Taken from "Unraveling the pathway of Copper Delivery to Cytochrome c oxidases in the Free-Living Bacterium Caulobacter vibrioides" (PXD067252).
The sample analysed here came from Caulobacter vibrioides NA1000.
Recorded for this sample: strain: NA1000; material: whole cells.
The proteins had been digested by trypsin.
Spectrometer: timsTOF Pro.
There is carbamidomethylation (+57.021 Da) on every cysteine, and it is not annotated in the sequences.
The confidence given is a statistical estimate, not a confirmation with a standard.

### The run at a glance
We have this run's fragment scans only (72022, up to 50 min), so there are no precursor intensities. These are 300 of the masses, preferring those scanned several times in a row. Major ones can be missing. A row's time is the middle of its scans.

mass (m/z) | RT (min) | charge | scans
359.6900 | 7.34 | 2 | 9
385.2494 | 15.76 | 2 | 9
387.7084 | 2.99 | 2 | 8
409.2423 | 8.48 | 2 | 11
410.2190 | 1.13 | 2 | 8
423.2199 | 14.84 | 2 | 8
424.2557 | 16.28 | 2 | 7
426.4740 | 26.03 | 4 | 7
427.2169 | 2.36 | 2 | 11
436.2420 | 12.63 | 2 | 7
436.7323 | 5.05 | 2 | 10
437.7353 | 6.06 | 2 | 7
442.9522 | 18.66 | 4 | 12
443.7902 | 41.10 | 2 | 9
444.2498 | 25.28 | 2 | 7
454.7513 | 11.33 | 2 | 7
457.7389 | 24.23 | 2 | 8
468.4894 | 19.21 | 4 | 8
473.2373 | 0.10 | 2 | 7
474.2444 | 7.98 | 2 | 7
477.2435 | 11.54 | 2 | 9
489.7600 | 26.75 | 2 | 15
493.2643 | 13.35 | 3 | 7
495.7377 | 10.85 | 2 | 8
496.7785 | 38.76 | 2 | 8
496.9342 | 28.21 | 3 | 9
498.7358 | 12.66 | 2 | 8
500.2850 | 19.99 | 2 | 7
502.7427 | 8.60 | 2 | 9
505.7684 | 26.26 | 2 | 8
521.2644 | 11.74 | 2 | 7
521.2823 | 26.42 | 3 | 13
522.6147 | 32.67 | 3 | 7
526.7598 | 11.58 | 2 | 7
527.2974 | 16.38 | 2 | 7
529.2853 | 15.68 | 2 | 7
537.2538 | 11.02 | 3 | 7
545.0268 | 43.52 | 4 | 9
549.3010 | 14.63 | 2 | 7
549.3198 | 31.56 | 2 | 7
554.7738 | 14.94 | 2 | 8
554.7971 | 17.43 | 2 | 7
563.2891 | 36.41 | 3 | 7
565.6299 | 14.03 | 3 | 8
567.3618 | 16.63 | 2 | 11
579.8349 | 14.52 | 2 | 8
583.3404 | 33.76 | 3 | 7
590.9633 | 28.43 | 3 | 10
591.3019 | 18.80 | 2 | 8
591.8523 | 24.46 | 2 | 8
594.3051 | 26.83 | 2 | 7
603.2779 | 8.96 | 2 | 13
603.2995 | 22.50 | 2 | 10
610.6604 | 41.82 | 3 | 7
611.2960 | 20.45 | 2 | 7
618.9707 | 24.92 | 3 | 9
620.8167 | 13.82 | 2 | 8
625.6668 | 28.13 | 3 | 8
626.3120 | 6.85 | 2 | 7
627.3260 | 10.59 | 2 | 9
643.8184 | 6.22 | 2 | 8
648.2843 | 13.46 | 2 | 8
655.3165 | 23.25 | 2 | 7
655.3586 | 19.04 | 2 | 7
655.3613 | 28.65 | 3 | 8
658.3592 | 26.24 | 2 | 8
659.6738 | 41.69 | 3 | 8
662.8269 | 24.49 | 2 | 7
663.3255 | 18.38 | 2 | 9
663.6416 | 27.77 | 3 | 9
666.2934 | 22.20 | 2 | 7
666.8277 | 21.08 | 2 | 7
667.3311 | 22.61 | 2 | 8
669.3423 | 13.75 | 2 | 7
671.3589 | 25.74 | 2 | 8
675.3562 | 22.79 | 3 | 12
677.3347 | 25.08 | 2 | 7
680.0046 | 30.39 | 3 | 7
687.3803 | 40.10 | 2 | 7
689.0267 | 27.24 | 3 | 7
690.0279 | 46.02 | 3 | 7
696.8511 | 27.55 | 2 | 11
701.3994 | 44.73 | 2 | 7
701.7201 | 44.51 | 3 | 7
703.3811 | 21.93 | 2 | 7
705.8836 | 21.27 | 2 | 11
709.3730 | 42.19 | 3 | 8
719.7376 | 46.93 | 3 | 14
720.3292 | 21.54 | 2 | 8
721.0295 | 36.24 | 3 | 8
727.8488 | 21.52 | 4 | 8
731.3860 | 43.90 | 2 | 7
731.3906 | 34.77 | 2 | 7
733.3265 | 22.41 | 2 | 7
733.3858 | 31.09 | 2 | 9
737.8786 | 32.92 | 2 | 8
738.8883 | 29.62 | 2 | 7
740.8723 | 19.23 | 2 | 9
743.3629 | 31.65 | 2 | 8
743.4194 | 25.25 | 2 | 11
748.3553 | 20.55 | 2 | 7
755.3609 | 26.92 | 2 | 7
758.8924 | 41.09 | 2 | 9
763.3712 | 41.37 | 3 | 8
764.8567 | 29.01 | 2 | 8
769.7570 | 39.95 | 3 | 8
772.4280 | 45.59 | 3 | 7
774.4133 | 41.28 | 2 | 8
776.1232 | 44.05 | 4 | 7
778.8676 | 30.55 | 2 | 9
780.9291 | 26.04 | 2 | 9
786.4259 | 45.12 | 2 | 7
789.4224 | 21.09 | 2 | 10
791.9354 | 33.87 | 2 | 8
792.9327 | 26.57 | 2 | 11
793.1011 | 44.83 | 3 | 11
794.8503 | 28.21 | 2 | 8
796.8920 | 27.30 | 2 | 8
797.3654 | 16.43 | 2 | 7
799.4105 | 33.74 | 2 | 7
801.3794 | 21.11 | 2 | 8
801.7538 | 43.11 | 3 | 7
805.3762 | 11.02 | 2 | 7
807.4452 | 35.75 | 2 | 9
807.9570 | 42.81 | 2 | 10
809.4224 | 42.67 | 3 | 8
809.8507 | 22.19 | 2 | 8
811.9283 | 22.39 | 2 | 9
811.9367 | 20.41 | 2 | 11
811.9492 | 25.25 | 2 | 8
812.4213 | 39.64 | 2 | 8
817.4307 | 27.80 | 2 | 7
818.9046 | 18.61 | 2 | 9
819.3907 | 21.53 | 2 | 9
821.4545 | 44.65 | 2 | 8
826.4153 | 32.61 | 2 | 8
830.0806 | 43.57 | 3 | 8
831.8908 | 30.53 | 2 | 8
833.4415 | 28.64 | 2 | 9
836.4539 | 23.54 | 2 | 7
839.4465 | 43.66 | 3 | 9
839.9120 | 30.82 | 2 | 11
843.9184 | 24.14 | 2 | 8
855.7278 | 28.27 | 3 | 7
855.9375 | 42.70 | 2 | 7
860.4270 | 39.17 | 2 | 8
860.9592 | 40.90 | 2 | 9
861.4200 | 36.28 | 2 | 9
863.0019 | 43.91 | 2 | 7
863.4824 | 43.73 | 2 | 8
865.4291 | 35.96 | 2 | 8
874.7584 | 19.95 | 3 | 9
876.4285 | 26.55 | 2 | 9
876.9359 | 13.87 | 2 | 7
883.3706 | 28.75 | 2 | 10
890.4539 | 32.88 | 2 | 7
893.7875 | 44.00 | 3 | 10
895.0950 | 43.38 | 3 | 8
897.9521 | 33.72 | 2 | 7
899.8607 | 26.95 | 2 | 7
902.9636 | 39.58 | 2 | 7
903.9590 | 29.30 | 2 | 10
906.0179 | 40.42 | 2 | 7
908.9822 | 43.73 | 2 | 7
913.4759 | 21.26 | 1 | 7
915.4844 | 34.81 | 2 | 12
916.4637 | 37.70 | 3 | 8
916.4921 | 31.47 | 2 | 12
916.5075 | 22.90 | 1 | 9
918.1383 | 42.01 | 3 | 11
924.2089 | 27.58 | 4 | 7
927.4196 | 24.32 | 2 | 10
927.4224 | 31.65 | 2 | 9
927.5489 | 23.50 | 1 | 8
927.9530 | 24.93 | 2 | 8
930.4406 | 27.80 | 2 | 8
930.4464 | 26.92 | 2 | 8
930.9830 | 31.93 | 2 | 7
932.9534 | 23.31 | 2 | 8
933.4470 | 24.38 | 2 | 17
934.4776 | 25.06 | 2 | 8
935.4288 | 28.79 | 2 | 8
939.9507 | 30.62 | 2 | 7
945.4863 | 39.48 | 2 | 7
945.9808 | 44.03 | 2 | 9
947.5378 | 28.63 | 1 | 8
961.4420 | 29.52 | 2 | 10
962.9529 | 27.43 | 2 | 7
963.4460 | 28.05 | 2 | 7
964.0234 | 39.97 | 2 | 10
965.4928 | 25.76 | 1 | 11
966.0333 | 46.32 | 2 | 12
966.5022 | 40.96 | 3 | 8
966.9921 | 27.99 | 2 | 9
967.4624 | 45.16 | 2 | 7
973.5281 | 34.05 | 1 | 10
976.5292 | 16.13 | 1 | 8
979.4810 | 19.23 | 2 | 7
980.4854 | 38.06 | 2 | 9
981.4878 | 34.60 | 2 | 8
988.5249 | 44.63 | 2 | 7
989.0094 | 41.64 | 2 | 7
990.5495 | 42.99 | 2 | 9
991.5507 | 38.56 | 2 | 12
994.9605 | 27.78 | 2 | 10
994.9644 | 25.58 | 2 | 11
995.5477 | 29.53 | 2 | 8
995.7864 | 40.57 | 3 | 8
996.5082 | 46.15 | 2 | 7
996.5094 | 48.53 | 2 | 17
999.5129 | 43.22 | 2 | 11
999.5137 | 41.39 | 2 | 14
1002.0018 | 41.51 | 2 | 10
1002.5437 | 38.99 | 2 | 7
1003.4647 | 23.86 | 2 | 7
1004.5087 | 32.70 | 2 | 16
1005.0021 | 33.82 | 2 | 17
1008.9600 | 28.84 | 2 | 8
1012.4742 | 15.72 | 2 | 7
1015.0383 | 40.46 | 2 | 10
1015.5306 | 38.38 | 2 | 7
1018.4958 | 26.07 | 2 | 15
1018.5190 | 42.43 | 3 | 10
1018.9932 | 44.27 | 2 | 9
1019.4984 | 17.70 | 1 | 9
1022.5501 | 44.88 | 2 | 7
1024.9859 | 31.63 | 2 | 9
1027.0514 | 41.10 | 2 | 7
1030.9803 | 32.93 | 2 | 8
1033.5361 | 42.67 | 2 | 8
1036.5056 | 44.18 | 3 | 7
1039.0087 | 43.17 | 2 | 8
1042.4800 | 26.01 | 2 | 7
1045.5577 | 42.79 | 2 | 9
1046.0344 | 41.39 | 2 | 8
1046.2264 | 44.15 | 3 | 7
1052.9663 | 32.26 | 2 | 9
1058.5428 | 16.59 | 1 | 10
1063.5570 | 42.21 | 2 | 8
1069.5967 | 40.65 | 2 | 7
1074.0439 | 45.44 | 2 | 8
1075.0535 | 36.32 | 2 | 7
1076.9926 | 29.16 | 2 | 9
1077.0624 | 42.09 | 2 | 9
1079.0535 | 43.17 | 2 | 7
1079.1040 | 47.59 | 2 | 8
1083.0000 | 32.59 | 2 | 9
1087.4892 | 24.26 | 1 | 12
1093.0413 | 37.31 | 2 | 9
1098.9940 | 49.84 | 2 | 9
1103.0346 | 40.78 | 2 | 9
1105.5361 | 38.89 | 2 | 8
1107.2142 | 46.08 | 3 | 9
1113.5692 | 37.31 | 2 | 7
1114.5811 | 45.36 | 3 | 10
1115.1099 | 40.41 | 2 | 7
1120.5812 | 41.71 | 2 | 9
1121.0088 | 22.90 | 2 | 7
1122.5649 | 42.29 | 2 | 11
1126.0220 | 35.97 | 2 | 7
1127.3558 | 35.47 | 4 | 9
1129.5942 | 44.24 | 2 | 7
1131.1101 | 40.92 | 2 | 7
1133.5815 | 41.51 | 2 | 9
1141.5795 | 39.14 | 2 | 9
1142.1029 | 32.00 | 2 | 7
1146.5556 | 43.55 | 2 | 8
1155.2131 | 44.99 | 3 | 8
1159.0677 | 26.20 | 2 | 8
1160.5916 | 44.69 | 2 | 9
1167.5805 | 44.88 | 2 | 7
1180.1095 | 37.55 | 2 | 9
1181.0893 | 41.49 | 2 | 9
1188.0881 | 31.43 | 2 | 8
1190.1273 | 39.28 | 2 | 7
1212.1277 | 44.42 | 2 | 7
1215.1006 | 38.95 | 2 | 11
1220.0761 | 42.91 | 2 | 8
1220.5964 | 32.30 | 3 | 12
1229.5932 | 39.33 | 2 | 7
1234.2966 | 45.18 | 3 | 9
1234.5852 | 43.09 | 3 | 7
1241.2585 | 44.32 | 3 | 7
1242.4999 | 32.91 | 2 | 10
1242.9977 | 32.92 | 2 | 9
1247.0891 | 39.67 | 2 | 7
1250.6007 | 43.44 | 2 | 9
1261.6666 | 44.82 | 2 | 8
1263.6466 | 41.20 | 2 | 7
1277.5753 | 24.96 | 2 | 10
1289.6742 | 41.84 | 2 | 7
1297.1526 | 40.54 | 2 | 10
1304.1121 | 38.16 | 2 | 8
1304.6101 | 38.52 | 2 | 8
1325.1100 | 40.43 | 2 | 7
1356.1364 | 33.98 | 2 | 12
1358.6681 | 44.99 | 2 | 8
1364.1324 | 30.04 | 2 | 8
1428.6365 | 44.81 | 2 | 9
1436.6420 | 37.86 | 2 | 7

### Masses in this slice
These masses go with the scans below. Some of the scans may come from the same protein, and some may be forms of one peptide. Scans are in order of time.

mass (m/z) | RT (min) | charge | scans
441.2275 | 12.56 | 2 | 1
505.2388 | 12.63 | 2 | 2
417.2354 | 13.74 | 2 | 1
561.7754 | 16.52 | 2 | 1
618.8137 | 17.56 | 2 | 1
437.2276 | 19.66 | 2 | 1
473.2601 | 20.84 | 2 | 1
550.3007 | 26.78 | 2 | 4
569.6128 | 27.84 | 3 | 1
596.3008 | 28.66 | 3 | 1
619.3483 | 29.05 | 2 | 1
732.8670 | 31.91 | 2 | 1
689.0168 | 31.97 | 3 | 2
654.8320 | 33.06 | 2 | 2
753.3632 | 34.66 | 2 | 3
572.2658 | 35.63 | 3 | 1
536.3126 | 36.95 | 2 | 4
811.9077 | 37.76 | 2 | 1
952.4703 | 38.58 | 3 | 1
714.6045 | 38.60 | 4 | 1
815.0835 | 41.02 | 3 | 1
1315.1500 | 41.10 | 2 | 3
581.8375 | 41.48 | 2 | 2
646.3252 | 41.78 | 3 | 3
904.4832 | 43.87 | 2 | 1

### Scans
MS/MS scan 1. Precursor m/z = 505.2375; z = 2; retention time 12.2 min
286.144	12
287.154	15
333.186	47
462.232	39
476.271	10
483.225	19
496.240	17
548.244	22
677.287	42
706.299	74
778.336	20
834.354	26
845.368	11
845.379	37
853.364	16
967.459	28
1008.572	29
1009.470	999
Top candidate: FREDETGR
How sure: confident, 99%
Also possible: -
From: Thioesterase superfamily protein (CCNA_02169, A0A0H3CA05)
Identified fragments:
m/z 333.19: y3
m/z 462.23: y4
m/z 706.30: y6
m/z 548.24: b4
m/z 677.29: b5
m/z 778.34: b6
m/z 845.38: y7-NH3
m/z 1009.47: precursor

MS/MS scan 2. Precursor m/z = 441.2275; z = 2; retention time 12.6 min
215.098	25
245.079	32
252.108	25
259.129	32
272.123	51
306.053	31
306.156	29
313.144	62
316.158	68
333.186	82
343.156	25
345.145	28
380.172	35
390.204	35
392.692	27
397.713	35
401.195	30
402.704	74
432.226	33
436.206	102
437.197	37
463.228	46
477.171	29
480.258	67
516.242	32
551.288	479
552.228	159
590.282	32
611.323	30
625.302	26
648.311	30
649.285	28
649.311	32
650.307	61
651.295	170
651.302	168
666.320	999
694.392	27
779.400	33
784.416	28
Top candidate: SKDAFGTR
How sure: confident, 99%
Also possible: -
From: Queuine tRNA-ribosyltransferase (tgt, Q9A7Y1)
Identified fragments:
m/z 333.19: y3
m/z 480.26: y4
m/z 551.29: y5
m/z 666.32: y6
m/z 397.71: y7(2+)
m/z 316.16: y3-NH3
m/z 463.23: y4-NH3
m/z 648.31: y6-H2O
m/z 649.29: y6-NH3
m/z 432.23: precursor-H2O(2+)

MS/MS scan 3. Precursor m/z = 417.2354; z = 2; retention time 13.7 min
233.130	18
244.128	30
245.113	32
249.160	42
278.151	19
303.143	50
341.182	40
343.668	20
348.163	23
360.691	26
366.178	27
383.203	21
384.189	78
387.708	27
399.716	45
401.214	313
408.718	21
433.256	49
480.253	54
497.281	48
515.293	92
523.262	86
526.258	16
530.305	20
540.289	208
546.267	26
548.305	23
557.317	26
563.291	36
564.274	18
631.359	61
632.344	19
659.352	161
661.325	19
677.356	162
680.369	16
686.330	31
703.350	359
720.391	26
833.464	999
Top candidate: HVLT(-h2o)PER
How sure: likely, 80%
Also possible: other, unlikely, 20%
From: Queuine tRNA-ribosyltransferase (tgt, Q9A7Y1), if the peptide is right
Identified fragments:
m/z 401.21: y3
m/z 433.26: b4
m/z 530.31: b5
m/z 659.35: b6
m/z 383.20: y3-H2O
m/z 384.19: y3-NH3
m/z 631.36: a6
m/z 408.72: precursor-NH3(2+)
m/z 833.46: precursor

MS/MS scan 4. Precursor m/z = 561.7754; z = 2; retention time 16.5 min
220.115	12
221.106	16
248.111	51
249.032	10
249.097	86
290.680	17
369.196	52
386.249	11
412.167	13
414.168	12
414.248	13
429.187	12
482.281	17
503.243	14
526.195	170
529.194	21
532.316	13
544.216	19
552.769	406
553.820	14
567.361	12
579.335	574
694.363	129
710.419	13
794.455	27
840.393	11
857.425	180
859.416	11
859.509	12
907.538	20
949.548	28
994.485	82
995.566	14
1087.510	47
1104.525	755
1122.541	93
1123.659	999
Top candidate: QHYDPLHGR
How sure: confident, 99%
Also possible: -
From: Circularly permuted ATP-grasp type 2 domain-containing protein (CC_1602, Q9A7W7)
Identified fragments:
m/z 369.20: y3
m/z 482.28: y4
m/z 579.34: y5
m/z 694.36: y6
m/z 857.43: y7
m/z 994.49: y8
m/z 429.19: b3
m/z 544.22: b4
m/z 840.39: y7-NH3
m/z 248.11: b2-H2O
m/z 249.10: b2-NH3
m/z 552.77: precursor-H2O(2+)
m/z 1122.54: precursor
Looks chimeric with: KREPPVLER (2+, m/z 562.33): b3 414.25, y6 710.42, b8 949.55, y8 995.57

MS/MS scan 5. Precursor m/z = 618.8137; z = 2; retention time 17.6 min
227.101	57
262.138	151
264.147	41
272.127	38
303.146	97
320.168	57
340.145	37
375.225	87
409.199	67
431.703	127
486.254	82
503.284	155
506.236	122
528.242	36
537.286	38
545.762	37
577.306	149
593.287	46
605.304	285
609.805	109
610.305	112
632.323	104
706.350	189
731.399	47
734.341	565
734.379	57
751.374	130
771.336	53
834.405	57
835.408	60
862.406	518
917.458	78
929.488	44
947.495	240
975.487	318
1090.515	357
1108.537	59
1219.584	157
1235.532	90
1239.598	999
Top candidate: YREGVEQIDK
How sure: confident, 99%
Also possible: -
From: PilF-related tetratricopeptide repeat protein (CCNA_02111, A0A0H3C9T5)
Identified fragments:
m/z 262.14: y2
m/z 375.23: y3
m/z 503.28: y4
m/z 632.32: y5
m/z 731.40: y6
m/z 917.46: y8
m/z 537.29: y9(2+)
m/z 320.17: b2
m/z 506.24: b4
m/z 605.30: b5
m/z 734.34: b6
m/z 862.41: b7
m/z 431.70: b7(2+)
m/z 975.49: b8
m/z 1090.52: b9
m/z 545.76: b9(2+)
m/z 486.25: y4-NH3
m/z 303.15: b2-NH3
m/z 577.31: a5
m/z 706.35: a6
m/z 834.41: a7
m/z 947.50: a8
m/z 609.81: precursor-H2O(2+)
m/z 610.31: precursor-NH3(2+)
m/z 835.41: a7 isotope

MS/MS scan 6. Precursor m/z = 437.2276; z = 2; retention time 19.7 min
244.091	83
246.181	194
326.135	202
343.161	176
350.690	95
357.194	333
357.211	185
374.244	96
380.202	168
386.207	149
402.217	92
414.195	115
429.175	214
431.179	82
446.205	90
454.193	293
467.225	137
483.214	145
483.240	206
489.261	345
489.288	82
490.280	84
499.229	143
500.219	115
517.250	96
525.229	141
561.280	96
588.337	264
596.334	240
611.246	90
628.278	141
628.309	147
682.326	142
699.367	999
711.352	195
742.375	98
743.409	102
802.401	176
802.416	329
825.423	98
Top candidate: AMT(-h2o)VDQVK
How sure: probable, 90%
Also possible: -
From: Queuine tRNA-ribosyltransferase (tgt, Q9A7Y1)
Identified fragments:
m/z 246.18: y2
m/z 374.24: y3
m/z 588.34: y5
m/z 802.42: y7
m/z 500.22: b5
m/z 628.28: b6
m/z 357.21: y3-NH3
m/z 611.25: b6-NH3
m/z 343.16: VDQ internal

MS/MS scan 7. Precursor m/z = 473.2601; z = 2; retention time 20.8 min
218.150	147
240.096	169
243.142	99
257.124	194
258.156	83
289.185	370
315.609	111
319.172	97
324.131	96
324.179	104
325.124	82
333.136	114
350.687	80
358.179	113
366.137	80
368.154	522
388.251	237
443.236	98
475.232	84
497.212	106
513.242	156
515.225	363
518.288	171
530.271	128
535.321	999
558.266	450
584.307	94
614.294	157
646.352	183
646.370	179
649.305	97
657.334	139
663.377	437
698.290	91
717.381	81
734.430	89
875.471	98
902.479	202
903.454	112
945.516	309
Top candidate: QADRSVAAK
How sure: probable, 85%
Also possible: other, unlikely, 15%
From: Circularly permuted ATP-grasp type 2 domain-containing protein (CC_1602, Q9A7W7)
Identified fragments:
m/z 218.15: y2
m/z 289.19: y3
m/z 388.25: y4
m/z 558.27: b5
m/z 657.33: b6
m/z 530.27: a5
m/z 945.52: precursor

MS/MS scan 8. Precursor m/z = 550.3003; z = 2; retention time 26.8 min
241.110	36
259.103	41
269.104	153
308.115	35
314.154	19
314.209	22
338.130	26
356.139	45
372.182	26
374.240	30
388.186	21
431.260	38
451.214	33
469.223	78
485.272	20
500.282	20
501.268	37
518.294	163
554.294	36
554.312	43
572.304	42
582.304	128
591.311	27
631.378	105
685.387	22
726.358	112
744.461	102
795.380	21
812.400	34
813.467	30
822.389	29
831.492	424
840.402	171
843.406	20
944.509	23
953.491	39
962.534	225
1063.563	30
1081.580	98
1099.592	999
Top candidate: HMSLISGNIK
How sure: confident, 99%
Also possible: -
From: Lipoprotein releasing system transmembrane protein lolE (CCNA_02007, A0A0H3C9A2)
Identified fragments:
m/z 374.24: y3
m/z 431.26: y4
m/z 518.29: y5
m/z 631.38: y6
m/z 744.46: y7
m/z 831.49: y8
m/z 962.53: y9
m/z 269.10: b2
m/z 356.14: b3
m/z 469.22: b4
m/z 582.30: b5
m/z 726.36: b7
m/z 840.40: b8
m/z 953.49: b9
m/z 500.28: y5-H2O
m/z 501.27: y5-NH3
m/z 338.13: b3-H2O
m/z 451.21: b4-H2O
m/z 822.39: b8-H2O
m/z 241.11: a2
m/z 554.31: a5
m/z 1099.59: precursor
m/z 259.10: SGN internal
m/z 314.21: SLI internal

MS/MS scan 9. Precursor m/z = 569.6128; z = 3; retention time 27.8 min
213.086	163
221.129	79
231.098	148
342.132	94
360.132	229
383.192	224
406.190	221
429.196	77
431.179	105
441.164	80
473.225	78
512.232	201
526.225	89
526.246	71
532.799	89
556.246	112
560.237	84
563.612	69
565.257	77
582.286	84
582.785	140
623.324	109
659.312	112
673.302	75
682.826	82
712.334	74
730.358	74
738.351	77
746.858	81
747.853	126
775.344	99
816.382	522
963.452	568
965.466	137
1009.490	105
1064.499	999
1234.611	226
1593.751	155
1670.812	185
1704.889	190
Top candidate: LTEEAVTFSSHVDGSK
How sure: confident, 99%
Also possible: -
From: Queuine tRNA-ribosyltransferase (tgt, Q9A7Y1)
Identified fragments:
m/z 406.19: y4
m/z 816.38: y8
m/z 963.45: y9
m/z 1064.50: y10
m/z 582.29: y11(2+)
m/z 1234.61: y12
m/z 746.86: y14(2+)
m/z 1593.75: y15
m/z 473.23: b4
m/z 712.33: y7-NH3
m/z 526.25: b5-H2O
m/z 563.61: precursor-H2O(3+)
m/z 213.09: TE-H2O internal
m/z 231.10: TE internal
m/z 429.20: EEAV internal
m/z 431.18: TEEA internal

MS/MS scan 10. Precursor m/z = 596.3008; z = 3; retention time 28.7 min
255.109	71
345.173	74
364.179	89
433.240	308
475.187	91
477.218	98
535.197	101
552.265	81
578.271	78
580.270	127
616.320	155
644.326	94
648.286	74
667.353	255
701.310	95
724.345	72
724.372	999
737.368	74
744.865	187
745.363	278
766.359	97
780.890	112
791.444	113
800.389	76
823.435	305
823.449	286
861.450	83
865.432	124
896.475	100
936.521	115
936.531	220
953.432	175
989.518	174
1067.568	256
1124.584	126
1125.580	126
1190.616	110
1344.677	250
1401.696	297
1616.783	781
Top candidate: AVGASGGYGMLVGPHASQK
How sure: confident, 99%
Also possible: -
From: Circularly permuted ATP-grasp type 2 domain-containing protein (CC_1602, Q9A7W7)
Identified fragments:
m/z 433.24: y4
m/z 667.35: y6
m/z 724.37: y7
m/z 823.44: y8
m/z 936.53: y9
m/z 1067.57: y10
m/z 1124.58: y11
m/z 644.33: y12(2+)
m/z 1344.68: y13
m/z 1401.70: y14
m/z 744.87: y15(2+)
m/z 1616.78: y17
m/z 345.17: y3-NH3
m/z 800.39: y17-NH3(2+)
m/z 745.36: y15(2+) isotope
m/z 1125.58: y11 isotope

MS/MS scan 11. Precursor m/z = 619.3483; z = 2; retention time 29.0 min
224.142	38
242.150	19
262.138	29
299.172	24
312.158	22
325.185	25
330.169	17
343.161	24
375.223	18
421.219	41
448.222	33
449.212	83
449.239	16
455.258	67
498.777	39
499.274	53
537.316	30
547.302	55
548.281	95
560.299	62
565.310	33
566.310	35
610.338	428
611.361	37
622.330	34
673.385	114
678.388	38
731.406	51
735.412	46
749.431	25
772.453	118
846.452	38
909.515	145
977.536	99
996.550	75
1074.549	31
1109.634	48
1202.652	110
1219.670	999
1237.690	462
Top candidate: QLSHVLANLDK
How sure: confident, 99%
Also possible: -
From: Circularly permuted ATP-grasp type 2 domain-containing protein (CC_1602, Q9A7W7)
Identified fragments:
m/z 262.14: y2
m/z 375.22: y3
m/z 560.30: y5
m/z 673.39: y6
m/z 772.45: y7
m/z 909.52: y8
m/z 455.26: y8(2+)
m/z 996.55: y9
m/z 498.78: y9(2+)
m/z 1109.63: y10
m/z 242.15: b2
m/z 565.31: b5
m/z 678.39: b6
m/z 749.43: b7
m/z 224.14: b2-H2O
m/z 312.16: b3-NH3
m/z 448.22: b4-H2O
m/z 449.21: b4-NH3
m/z 547.30: b5-H2O
m/z 548.28: b5-NH3
m/z 731.41: b7-H2O
m/z 846.45: b8-NH3
m/z 1074.55: b10-NH3
m/z 537.32: a5
m/z 610.34: precursor-H2O(2+)
m/z 1237.69: precursor
m/z 299.17: LAN internal
m/z 343.16: NLD internal

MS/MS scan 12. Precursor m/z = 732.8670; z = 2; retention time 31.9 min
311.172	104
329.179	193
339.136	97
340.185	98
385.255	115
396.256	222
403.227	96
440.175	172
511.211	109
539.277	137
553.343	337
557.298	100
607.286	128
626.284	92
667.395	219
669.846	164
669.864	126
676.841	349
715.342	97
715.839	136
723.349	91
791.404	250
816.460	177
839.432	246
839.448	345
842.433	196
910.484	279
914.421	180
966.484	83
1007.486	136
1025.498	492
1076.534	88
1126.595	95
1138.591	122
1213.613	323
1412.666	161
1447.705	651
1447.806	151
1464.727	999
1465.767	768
Top candidate: NHSYFTALQVER
How sure: probable, 90%
Also possible: -
From: Lipoprotein releasing system transmembrane protein lolE (CCNA_02007, A0A0H3C9A2)
Identified fragments:
m/z 403.23: y3
m/z 816.46: y7
m/z 1126.60: y9
m/z 1213.61: y10
m/z 339.14: b3

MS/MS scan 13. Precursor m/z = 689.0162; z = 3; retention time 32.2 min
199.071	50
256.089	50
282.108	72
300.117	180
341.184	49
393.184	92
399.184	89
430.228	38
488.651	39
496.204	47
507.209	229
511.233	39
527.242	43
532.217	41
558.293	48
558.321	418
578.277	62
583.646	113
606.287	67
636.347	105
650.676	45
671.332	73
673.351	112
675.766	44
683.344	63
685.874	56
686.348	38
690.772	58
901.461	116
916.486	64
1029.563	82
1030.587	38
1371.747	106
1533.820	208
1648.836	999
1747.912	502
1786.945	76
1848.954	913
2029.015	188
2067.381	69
Top candidate: DTTVDYVEIKVEDPDKAK
How sure: confident, 99%
Also possible: -
From: Lipoprotein releasing system transmembrane protein lolE (CCNA_02007, A0A0H3C9A2)
Identified fragments:
m/z 558.32: y5
m/z 673.35: y6
m/z 901.46: y8
m/z 1029.56: y9
m/z 636.35: y11(2+)
m/z 685.87: y12(2+)
m/z 1533.82: y13
m/z 1648.84: y14
m/z 1747.91: y15
m/z 1848.95: y16
m/z 650.68: y17(3+)
m/z 532.22: b5
m/z 393.18: y7-NH3(2+)
m/z 916.49: y16-NH3(2+)
m/z 199.07: b2-H2O
m/z 300.12: b3-H2O
m/z 399.18: b4-H2O
m/z 683.34: precursor-NH3(3+)
m/z 341.18: PDK internal
m/z 507.21: DYVE internal

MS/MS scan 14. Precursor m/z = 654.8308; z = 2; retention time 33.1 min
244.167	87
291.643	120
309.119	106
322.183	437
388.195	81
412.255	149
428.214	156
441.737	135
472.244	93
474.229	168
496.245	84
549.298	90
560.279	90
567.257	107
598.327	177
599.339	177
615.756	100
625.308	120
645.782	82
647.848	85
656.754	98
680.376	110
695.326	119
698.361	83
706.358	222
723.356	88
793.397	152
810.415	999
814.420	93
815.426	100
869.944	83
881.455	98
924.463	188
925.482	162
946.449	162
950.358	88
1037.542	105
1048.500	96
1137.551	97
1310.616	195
Top candidate: AAELNPDWPAPK
How sure: confident, 99%
Also possible: -
From: PilF-related tetratricopeptide repeat protein (CCNA_02111, A0A0H3C9T5)
Identified fragments:
m/z 244.17: y2
m/z 412.26: y4
m/z 598.33: y5
m/z 810.42: y7
m/z 924.46: y8
m/z 1037.54: y9
m/z 793.40: y7-NH3
m/z 428.21: AELN internal
m/z 567.26: PDWPA internal

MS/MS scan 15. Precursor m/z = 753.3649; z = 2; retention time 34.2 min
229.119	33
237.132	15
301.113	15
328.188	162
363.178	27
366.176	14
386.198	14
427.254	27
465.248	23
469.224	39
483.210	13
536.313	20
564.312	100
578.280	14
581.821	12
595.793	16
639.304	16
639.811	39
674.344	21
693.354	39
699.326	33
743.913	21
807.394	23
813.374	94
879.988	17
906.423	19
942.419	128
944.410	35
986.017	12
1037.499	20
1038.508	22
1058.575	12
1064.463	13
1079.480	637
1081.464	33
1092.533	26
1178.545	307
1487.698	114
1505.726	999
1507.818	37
Top candidate: DLVVHENMVYMR
How sure: confident, 99%
Also possible: -
From: Circularly permuted ATP-grasp type 2 domain-containing protein (CC_1602, Q9A7W7)
Identified fragments:
m/z 469.22: y3
m/z 699.33: y5
m/z 813.37: y6
m/z 942.42: y7
m/z 1079.48: y8
m/z 1178.55: y9
m/z 639.30: y10(2+)
m/z 229.12: b2
m/z 328.19: b3
m/z 427.25: b4
m/z 564.31: b5
m/z 693.35: b6
m/z 807.39: b7
m/z 1037.50: b9
m/z 1505.73: precursor
m/z 237.13: VH internal
m/z 366.18: VHE internal
m/z 465.25: VVHE internal
m/z 1038.51: b9 isotope

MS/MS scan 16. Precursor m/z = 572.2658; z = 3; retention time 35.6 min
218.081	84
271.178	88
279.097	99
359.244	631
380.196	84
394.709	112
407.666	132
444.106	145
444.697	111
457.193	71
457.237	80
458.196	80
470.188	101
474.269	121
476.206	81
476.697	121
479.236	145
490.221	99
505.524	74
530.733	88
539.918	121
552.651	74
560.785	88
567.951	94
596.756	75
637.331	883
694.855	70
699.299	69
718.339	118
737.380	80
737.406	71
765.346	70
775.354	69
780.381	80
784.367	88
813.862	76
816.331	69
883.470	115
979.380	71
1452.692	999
Top candidate: FDPM(ox)HSTFVYDAIR
How sure: confident, 99%
Also possible: -
From: DUF2272 domain-containing protein (CCNA_02831, A0A0H3CA37)
Identified fragments:
m/z 359.24: y3
m/z 474.27: y4
m/z 637.33: y5
m/z 883.47: y7
m/z 1452.69: y12
m/z 784.37: y13(2+)
m/z 271.18: y2-NH3
m/z 457.24: y4-NH3
m/z 718.34: y12-NH3(2+)
m/z 775.35: y13-H2O(2+)
m/z 407.67: b7-H2O(2+)
m/z 530.73: b9-H2O(2+)
m/z 279.10: YD internal

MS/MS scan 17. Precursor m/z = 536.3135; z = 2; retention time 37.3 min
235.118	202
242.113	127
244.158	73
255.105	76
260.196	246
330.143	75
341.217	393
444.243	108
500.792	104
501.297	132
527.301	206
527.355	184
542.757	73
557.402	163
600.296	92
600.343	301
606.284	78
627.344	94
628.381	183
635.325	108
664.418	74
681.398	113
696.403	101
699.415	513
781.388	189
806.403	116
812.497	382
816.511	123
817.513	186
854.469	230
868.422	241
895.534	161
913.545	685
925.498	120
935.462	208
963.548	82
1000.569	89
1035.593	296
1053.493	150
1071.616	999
Top candidate: ANS(-h2o)PYIALLK
How sure: possible, 40%
Also possible: other, possible, 60%
From: DUF2272 domain-containing protein (CCNA_02831, A0A0H3CA37), if the peptide is right
Identified fragments:
m/z 260.20: y2
m/z 557.40: y5
m/z 817.51: y7
m/z 1000.57: y9
m/z 500.79: y9(2+)
m/z 255.11: b3
m/z 925.50: b9
m/z 527.30: precursor-H2O(2+)
m/z 1071.62: precursor

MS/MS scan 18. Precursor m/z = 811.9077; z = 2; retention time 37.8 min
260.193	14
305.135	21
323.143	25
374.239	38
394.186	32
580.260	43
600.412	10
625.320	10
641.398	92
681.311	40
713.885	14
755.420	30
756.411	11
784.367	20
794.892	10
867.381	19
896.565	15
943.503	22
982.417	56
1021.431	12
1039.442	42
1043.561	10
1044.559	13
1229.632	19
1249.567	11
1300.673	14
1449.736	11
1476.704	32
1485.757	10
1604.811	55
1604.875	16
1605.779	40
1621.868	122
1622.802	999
Top candidate: HGQAWTWDGPINLK
How sure: confident, 99%
Also possible: -
From: Queuine tRNA-ribosyltransferase (tgt, Q9A7Y1)
Identified fragments:
m/z 260.19: y2
m/z 374.24: y3
m/z 641.40: y6
m/z 756.41: y7
m/z 1043.56: y9
m/z 1229.63: y10
m/z 1300.67: y11
m/z 1485.76: y13
m/z 323.14: b3
m/z 394.19: b4
m/z 580.26: b5
m/z 681.31: b6
m/z 867.38: b7
m/z 982.42: b8
m/z 1039.44: b9
m/z 1249.57: b11
m/z 1476.70: b13
m/z 305.14: b3-H2O
m/z 1021.43: b9-H2O
m/z 1622.80: precursor
m/z 1044.56: y9 isotope

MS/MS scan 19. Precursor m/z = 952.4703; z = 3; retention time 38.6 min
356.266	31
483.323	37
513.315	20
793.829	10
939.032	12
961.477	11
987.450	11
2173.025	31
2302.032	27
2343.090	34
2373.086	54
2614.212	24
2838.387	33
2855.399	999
Top candidate: KLAAVAEAQFNQFHWYHEGDQPLR
How sure: probable, 90%
Also possible: -
From: DUF2272 domain-containing protein (CCNA_02831, A0A0H3CA37)
Identified fragments:
m/z 513.32: y4
m/z 987.45: y15(2+)
m/z 2173.03: y17
m/z 2302.03: y18
m/z 2373.09: y19
m/z 2614.21: y22
m/z 483.32: b5
m/z 2343.09: b20
m/z 2855.40: precursor

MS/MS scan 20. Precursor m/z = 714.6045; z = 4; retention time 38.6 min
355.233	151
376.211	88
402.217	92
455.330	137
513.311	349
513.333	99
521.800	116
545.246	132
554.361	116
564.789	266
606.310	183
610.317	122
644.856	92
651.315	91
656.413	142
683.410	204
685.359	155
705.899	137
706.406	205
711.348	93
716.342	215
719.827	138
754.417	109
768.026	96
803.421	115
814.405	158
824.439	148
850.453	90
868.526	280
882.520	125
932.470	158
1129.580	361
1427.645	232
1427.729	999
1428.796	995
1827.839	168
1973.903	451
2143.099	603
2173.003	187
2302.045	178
Same neutral mass as scan 19, at another charge and at about the same time. Recurring here: scan 19's y4, y17 and y18.
Top candidate: KLAAVAEAQFNQFHWYHEGDQPLR
How sure: probable, 90%
Also possible: -
From: DUF2272 domain-containing protein (CCNA_02831, A0A0H3CA37)
Identified fragments:
m/z 513.31: y4
m/z 685.36: y6
m/z 814.41: y7
m/z 1973.90: y15
m/z 2173.00: y17
m/z 2302.05: y18
m/z 768.03: y18(3+)
m/z 554.36: b6
m/z 683.41: b7
m/z 882.52: b9
m/z 355.23: LAAV internal

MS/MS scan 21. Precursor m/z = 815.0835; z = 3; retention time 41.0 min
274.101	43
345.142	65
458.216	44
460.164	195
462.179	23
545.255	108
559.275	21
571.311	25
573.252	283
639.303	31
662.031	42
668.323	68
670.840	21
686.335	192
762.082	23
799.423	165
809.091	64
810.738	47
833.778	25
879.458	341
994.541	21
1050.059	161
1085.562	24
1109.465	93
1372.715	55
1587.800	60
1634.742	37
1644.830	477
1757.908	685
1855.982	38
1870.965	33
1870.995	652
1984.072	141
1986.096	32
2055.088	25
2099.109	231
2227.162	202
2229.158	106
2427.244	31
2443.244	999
Top candidate: DTGADIILGNTYHLMLRPSAER
How sure: probable, 90%
Also possible: -
From: Queuine tRNA-ribosyltransferase (tgt, Q9A7Y1)
Identified fragments:
m/z 559.28: y5
m/z 1372.72: y11
m/z 1587.80: y13
m/z 1644.83: y14
m/z 1757.91: y15
m/z 879.46: y15(2+)
m/z 1871.00: y16
m/z 1984.07: y17
m/z 2099.11: y18
m/z 1050.06: y18(2+)
m/z 1085.56: y19(2+)
m/z 2227.16: y20
m/z 274.10: b3
m/z 345.14: b4
m/z 460.16: b5
m/z 573.25: b6
m/z 686.34: b7
m/z 799.42: b8
m/z 668.32: b7-H2O
m/z 545.26: a6
m/z 809.09: precursor-H2O(3+)
m/z 2443.24: precursor

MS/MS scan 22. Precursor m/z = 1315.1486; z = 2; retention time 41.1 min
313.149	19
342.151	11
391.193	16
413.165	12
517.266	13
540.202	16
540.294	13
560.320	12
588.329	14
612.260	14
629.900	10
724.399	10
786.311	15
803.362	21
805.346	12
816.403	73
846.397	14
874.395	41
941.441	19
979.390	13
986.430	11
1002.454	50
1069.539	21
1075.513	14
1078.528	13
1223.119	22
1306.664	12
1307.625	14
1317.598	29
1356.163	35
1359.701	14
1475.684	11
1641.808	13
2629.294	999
Top candidate: ADPENYIAQPTIQLSTAPCLVDGR
How sure: probable, 90%
Also possible: -
From: Circularly permuted ATP-grasp type 2 domain-containing protein (CC_1602, Q9A7W7)
Identified fragments:
m/z 816.40: y7
m/z 1075.51: y10
m/z 413.17: b4
m/z 803.36: b7
m/z 874.40: b8
m/z 1002.45: b9
m/z 1641.81: b15
m/z 846.40: a8
m/z 2629.29: precursor

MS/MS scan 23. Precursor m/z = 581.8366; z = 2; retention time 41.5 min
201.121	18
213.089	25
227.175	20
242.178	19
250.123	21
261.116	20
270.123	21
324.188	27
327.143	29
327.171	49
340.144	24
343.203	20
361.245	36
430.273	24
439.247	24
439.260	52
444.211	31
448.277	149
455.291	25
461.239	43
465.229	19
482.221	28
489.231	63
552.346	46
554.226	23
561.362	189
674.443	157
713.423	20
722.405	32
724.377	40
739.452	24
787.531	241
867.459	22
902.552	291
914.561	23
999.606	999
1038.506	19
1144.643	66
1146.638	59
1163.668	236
Top candidate: YPDLLLSTLK
How sure: confident, 99%
Also possible: -
From: Circularly permuted ATP-grasp type 2 domain-containing protein (CC_1602, Q9A7W7)
Identified fragments:
m/z 361.25: y3
m/z 448.28: y4
m/z 561.36: y5
m/z 674.44: y6
m/z 787.53: y7
m/z 902.55: y8
m/z 999.61: y9
m/z 489.23: b4
m/z 430.27: y4-H2O
m/z 461.24: a4
m/z 201.12: LS internal
m/z 213.09: PD internal
m/z 227.18: LL internal

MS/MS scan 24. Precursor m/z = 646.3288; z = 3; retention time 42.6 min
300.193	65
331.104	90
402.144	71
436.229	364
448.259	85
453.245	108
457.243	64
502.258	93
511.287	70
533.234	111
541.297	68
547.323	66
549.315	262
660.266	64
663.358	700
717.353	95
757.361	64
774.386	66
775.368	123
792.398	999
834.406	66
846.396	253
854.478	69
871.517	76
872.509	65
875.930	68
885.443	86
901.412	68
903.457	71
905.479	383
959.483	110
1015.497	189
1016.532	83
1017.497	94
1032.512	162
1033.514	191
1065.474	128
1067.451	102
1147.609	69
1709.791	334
Top candidate: SVLACTSALELENLNFR
How sure: confident, 99%
Also possible: -
From: PilF-related tetratricopeptide repeat protein (CCNA_02111, A0A0H3C9T5)
Identified fragments:
m/z 436.23: y3
m/z 549.32: y4
m/z 663.36: y5
m/z 792.40: y6
m/z 905.48: y7
m/z 453.25: y7(2+)
m/z 1147.61: y9
m/z 875.93: y15(2+)
m/z 300.19: b3
m/z 903.46: b9
m/z 1032.51: b10
m/z 774.39: y6-H2O
m/z 775.37: y6-NH3
m/z 1017.50: y8-NH3
m/z 885.44: b9-H2O
m/z 1033.51: b10 isotope

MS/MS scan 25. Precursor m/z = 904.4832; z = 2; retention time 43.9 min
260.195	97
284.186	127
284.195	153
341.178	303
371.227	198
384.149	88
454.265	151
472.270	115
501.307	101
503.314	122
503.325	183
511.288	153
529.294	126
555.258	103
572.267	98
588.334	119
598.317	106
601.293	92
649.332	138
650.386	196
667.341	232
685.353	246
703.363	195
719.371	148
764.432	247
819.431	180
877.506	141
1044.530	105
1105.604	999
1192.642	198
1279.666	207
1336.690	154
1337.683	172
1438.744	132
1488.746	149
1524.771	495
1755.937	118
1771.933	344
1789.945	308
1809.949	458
Top candidate: GLISTGSSPMLNFSGVIK
How sure: confident, 99%
Also possible: -
From: Thioesterase superfamily protein (CCNA_02169, A0A0H3CA05)
Identified fragments:
m/z 260.20: y2
m/z 503.31: y5
m/z 650.39: y6
m/z 764.43: y7
m/z 877.51: y8
m/z 1105.60: y10
m/z 1192.64: y11
m/z 1279.67: y12
m/z 1336.69: y13
m/z 719.37: y14(2+)
m/z 1524.77: y15
m/z 819.43: y16(2+)
m/z 284.20: b3
m/z 371.23: b4
m/z 472.27: b5
m/z 529.29: b6
m/z 703.36: b8
m/z 1044.53: b11
m/z 454.27: b5-H2O
m/z 511.29: b6-H2O
m/z 598.32: b7-H2O
m/z 685.35: b8-H2O
m/z 1337.68: y13 isotope

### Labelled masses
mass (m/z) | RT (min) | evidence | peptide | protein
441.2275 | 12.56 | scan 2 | SKDAFGTR | tgt
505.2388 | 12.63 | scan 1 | FREDETGR | Thioesterase superfamily protein (A0A0H3CA05)
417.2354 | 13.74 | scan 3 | HVLT(-h2o)PER (uncertain) | tgt, if the peptide is right
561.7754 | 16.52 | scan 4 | QHYDPLHGR | Circularly permuted ATP-grasp type 2 domain-containing protein (Q9A7W7)
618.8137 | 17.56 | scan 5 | YREGVEQIDK | PilF-related tetratricopeptide repeat protein (A0A0H3C9T5)
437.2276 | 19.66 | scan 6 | AMT(-h2o)VDQVK | tgt
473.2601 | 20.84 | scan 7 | QADRSVAAK | Circularly permuted ATP-grasp type 2 domain-containing protein (Q9A7W7)
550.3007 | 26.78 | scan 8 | HMSLISGNIK | Lipoprotein releasing system transmembrane protein lolE (A0A0H3C9A2)
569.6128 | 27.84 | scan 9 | LTEEAVTFSSHVDGSK | tgt
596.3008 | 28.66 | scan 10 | AVGASGGYGMLVGPHASQK | Circularly permuted ATP-grasp type 2 domain-containing protein (Q9A7W7)
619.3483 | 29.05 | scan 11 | QLSHVLANLDK | Circularly permuted ATP-grasp type 2 domain-containing protein (Q9A7W7)
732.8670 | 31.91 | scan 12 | NHSYFTALQVER | Lipoprotein releasing system transmembrane protein lolE (A0A0H3C9A2)
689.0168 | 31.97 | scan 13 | DTTVDYVEIKVEDPDKAK | Lipoprotein releasing system transmembrane protein lolE (A0A0H3C9A2)
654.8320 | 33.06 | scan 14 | AAELNPDWPAPK | PilF-related tetratricopeptide repeat protein (A0A0H3C9T5)
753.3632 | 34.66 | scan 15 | DLVVHENMVYMR | Circularly permuted ATP-grasp type 2 domain-containing protein (Q9A7W7)
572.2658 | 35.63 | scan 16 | FDPM(ox)HSTFVYDAIR | DUF2272 domain-containing protein (A0A0H3CA37)
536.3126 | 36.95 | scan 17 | ANS(-h2o)PYIALLK (only a guess) | DUF2272 domain-containing protein (A0A0H3CA37), if the peptide is right
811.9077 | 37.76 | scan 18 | HGQAWTWDGPINLK | tgt
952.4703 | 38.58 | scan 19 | KLAAVAEAQFNQFHWYHEGDQPLR | DUF2272 domain-containing protein (A0A0H3CA37)
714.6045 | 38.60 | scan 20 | KLAAVAEAQFNQFHWYHEGDQPLR | DUF2272 domain-containing protein (A0A0H3CA37)
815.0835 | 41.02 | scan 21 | DTGADIILGNTYHLMLRPSAER | tgt
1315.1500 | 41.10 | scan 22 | ADPENYIAQPTIQLSTAPCLVDGR | Circularly permuted ATP-grasp type 2 domain-containing protein (Q9A7W7)
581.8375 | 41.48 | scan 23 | YPDLLLSTLK | Circularly permuted ATP-grasp type 2 domain-containing protein (Q9A7W7)
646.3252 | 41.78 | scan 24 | SVLACTSALELENLNFR | PilF-related tetratricopeptide repeat protein (A0A0H3C9T5)
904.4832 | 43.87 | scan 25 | GLISTGSSPMLNFSGVIK | Thioesterase superfamily protein (A0A0H3CA05)

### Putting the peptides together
- Scans 1 and 25: 2 peptides of Thioesterase superfamily protein (CCNA_02169, A0A0H3CA05). These scans cover residues 40-47 and 128-145 of its 150 residues.
- Scans 2, 6, 9, 18 and 21: 5 peptides of Queuine tRNA-ribosyltransferase (tgt, Q9A7Y1). These scans cover residues 43-72, 107-122, 173-180 and 277-290 of its 371 residues. Scan 3 may belong here too.
- Scans 4, 7, 10, 11, 15, 22 and 23: 7 peptides of Circularly permuted ATP-grasp type 2 domain-containing protein (CC_1602, Q9A7W7). These scans cover residues 35-43, 78-86, 256-265, 308-319, 411-421, 426-444 and 455-478 of its 545 residues.
- Scans 5, 14 and 24: 3 peptides of PilF-related tetratricopeptide repeat protein (CCNA_02111, A0A0H3C9T5). These scans cover residues 48-64, 117-126 and 162-173 of its 184 residues.
- Scans 8, 12 and 13: 3 peptides of Lipoprotein releasing system transmembrane protein lolE (CCNA_02007, A0A0H3C9A2). These scans cover residues 133-142, 230-247 and 270-281 of its 426 residues.
- Scans 16, 19 and 20: 2 peptides of DUF2272 domain-containing protein (CCNA_02831, A0A0H3CA37). These scans cover residues 7-30 and 72-85 of its 185 residues. Scan 17 may belong here too.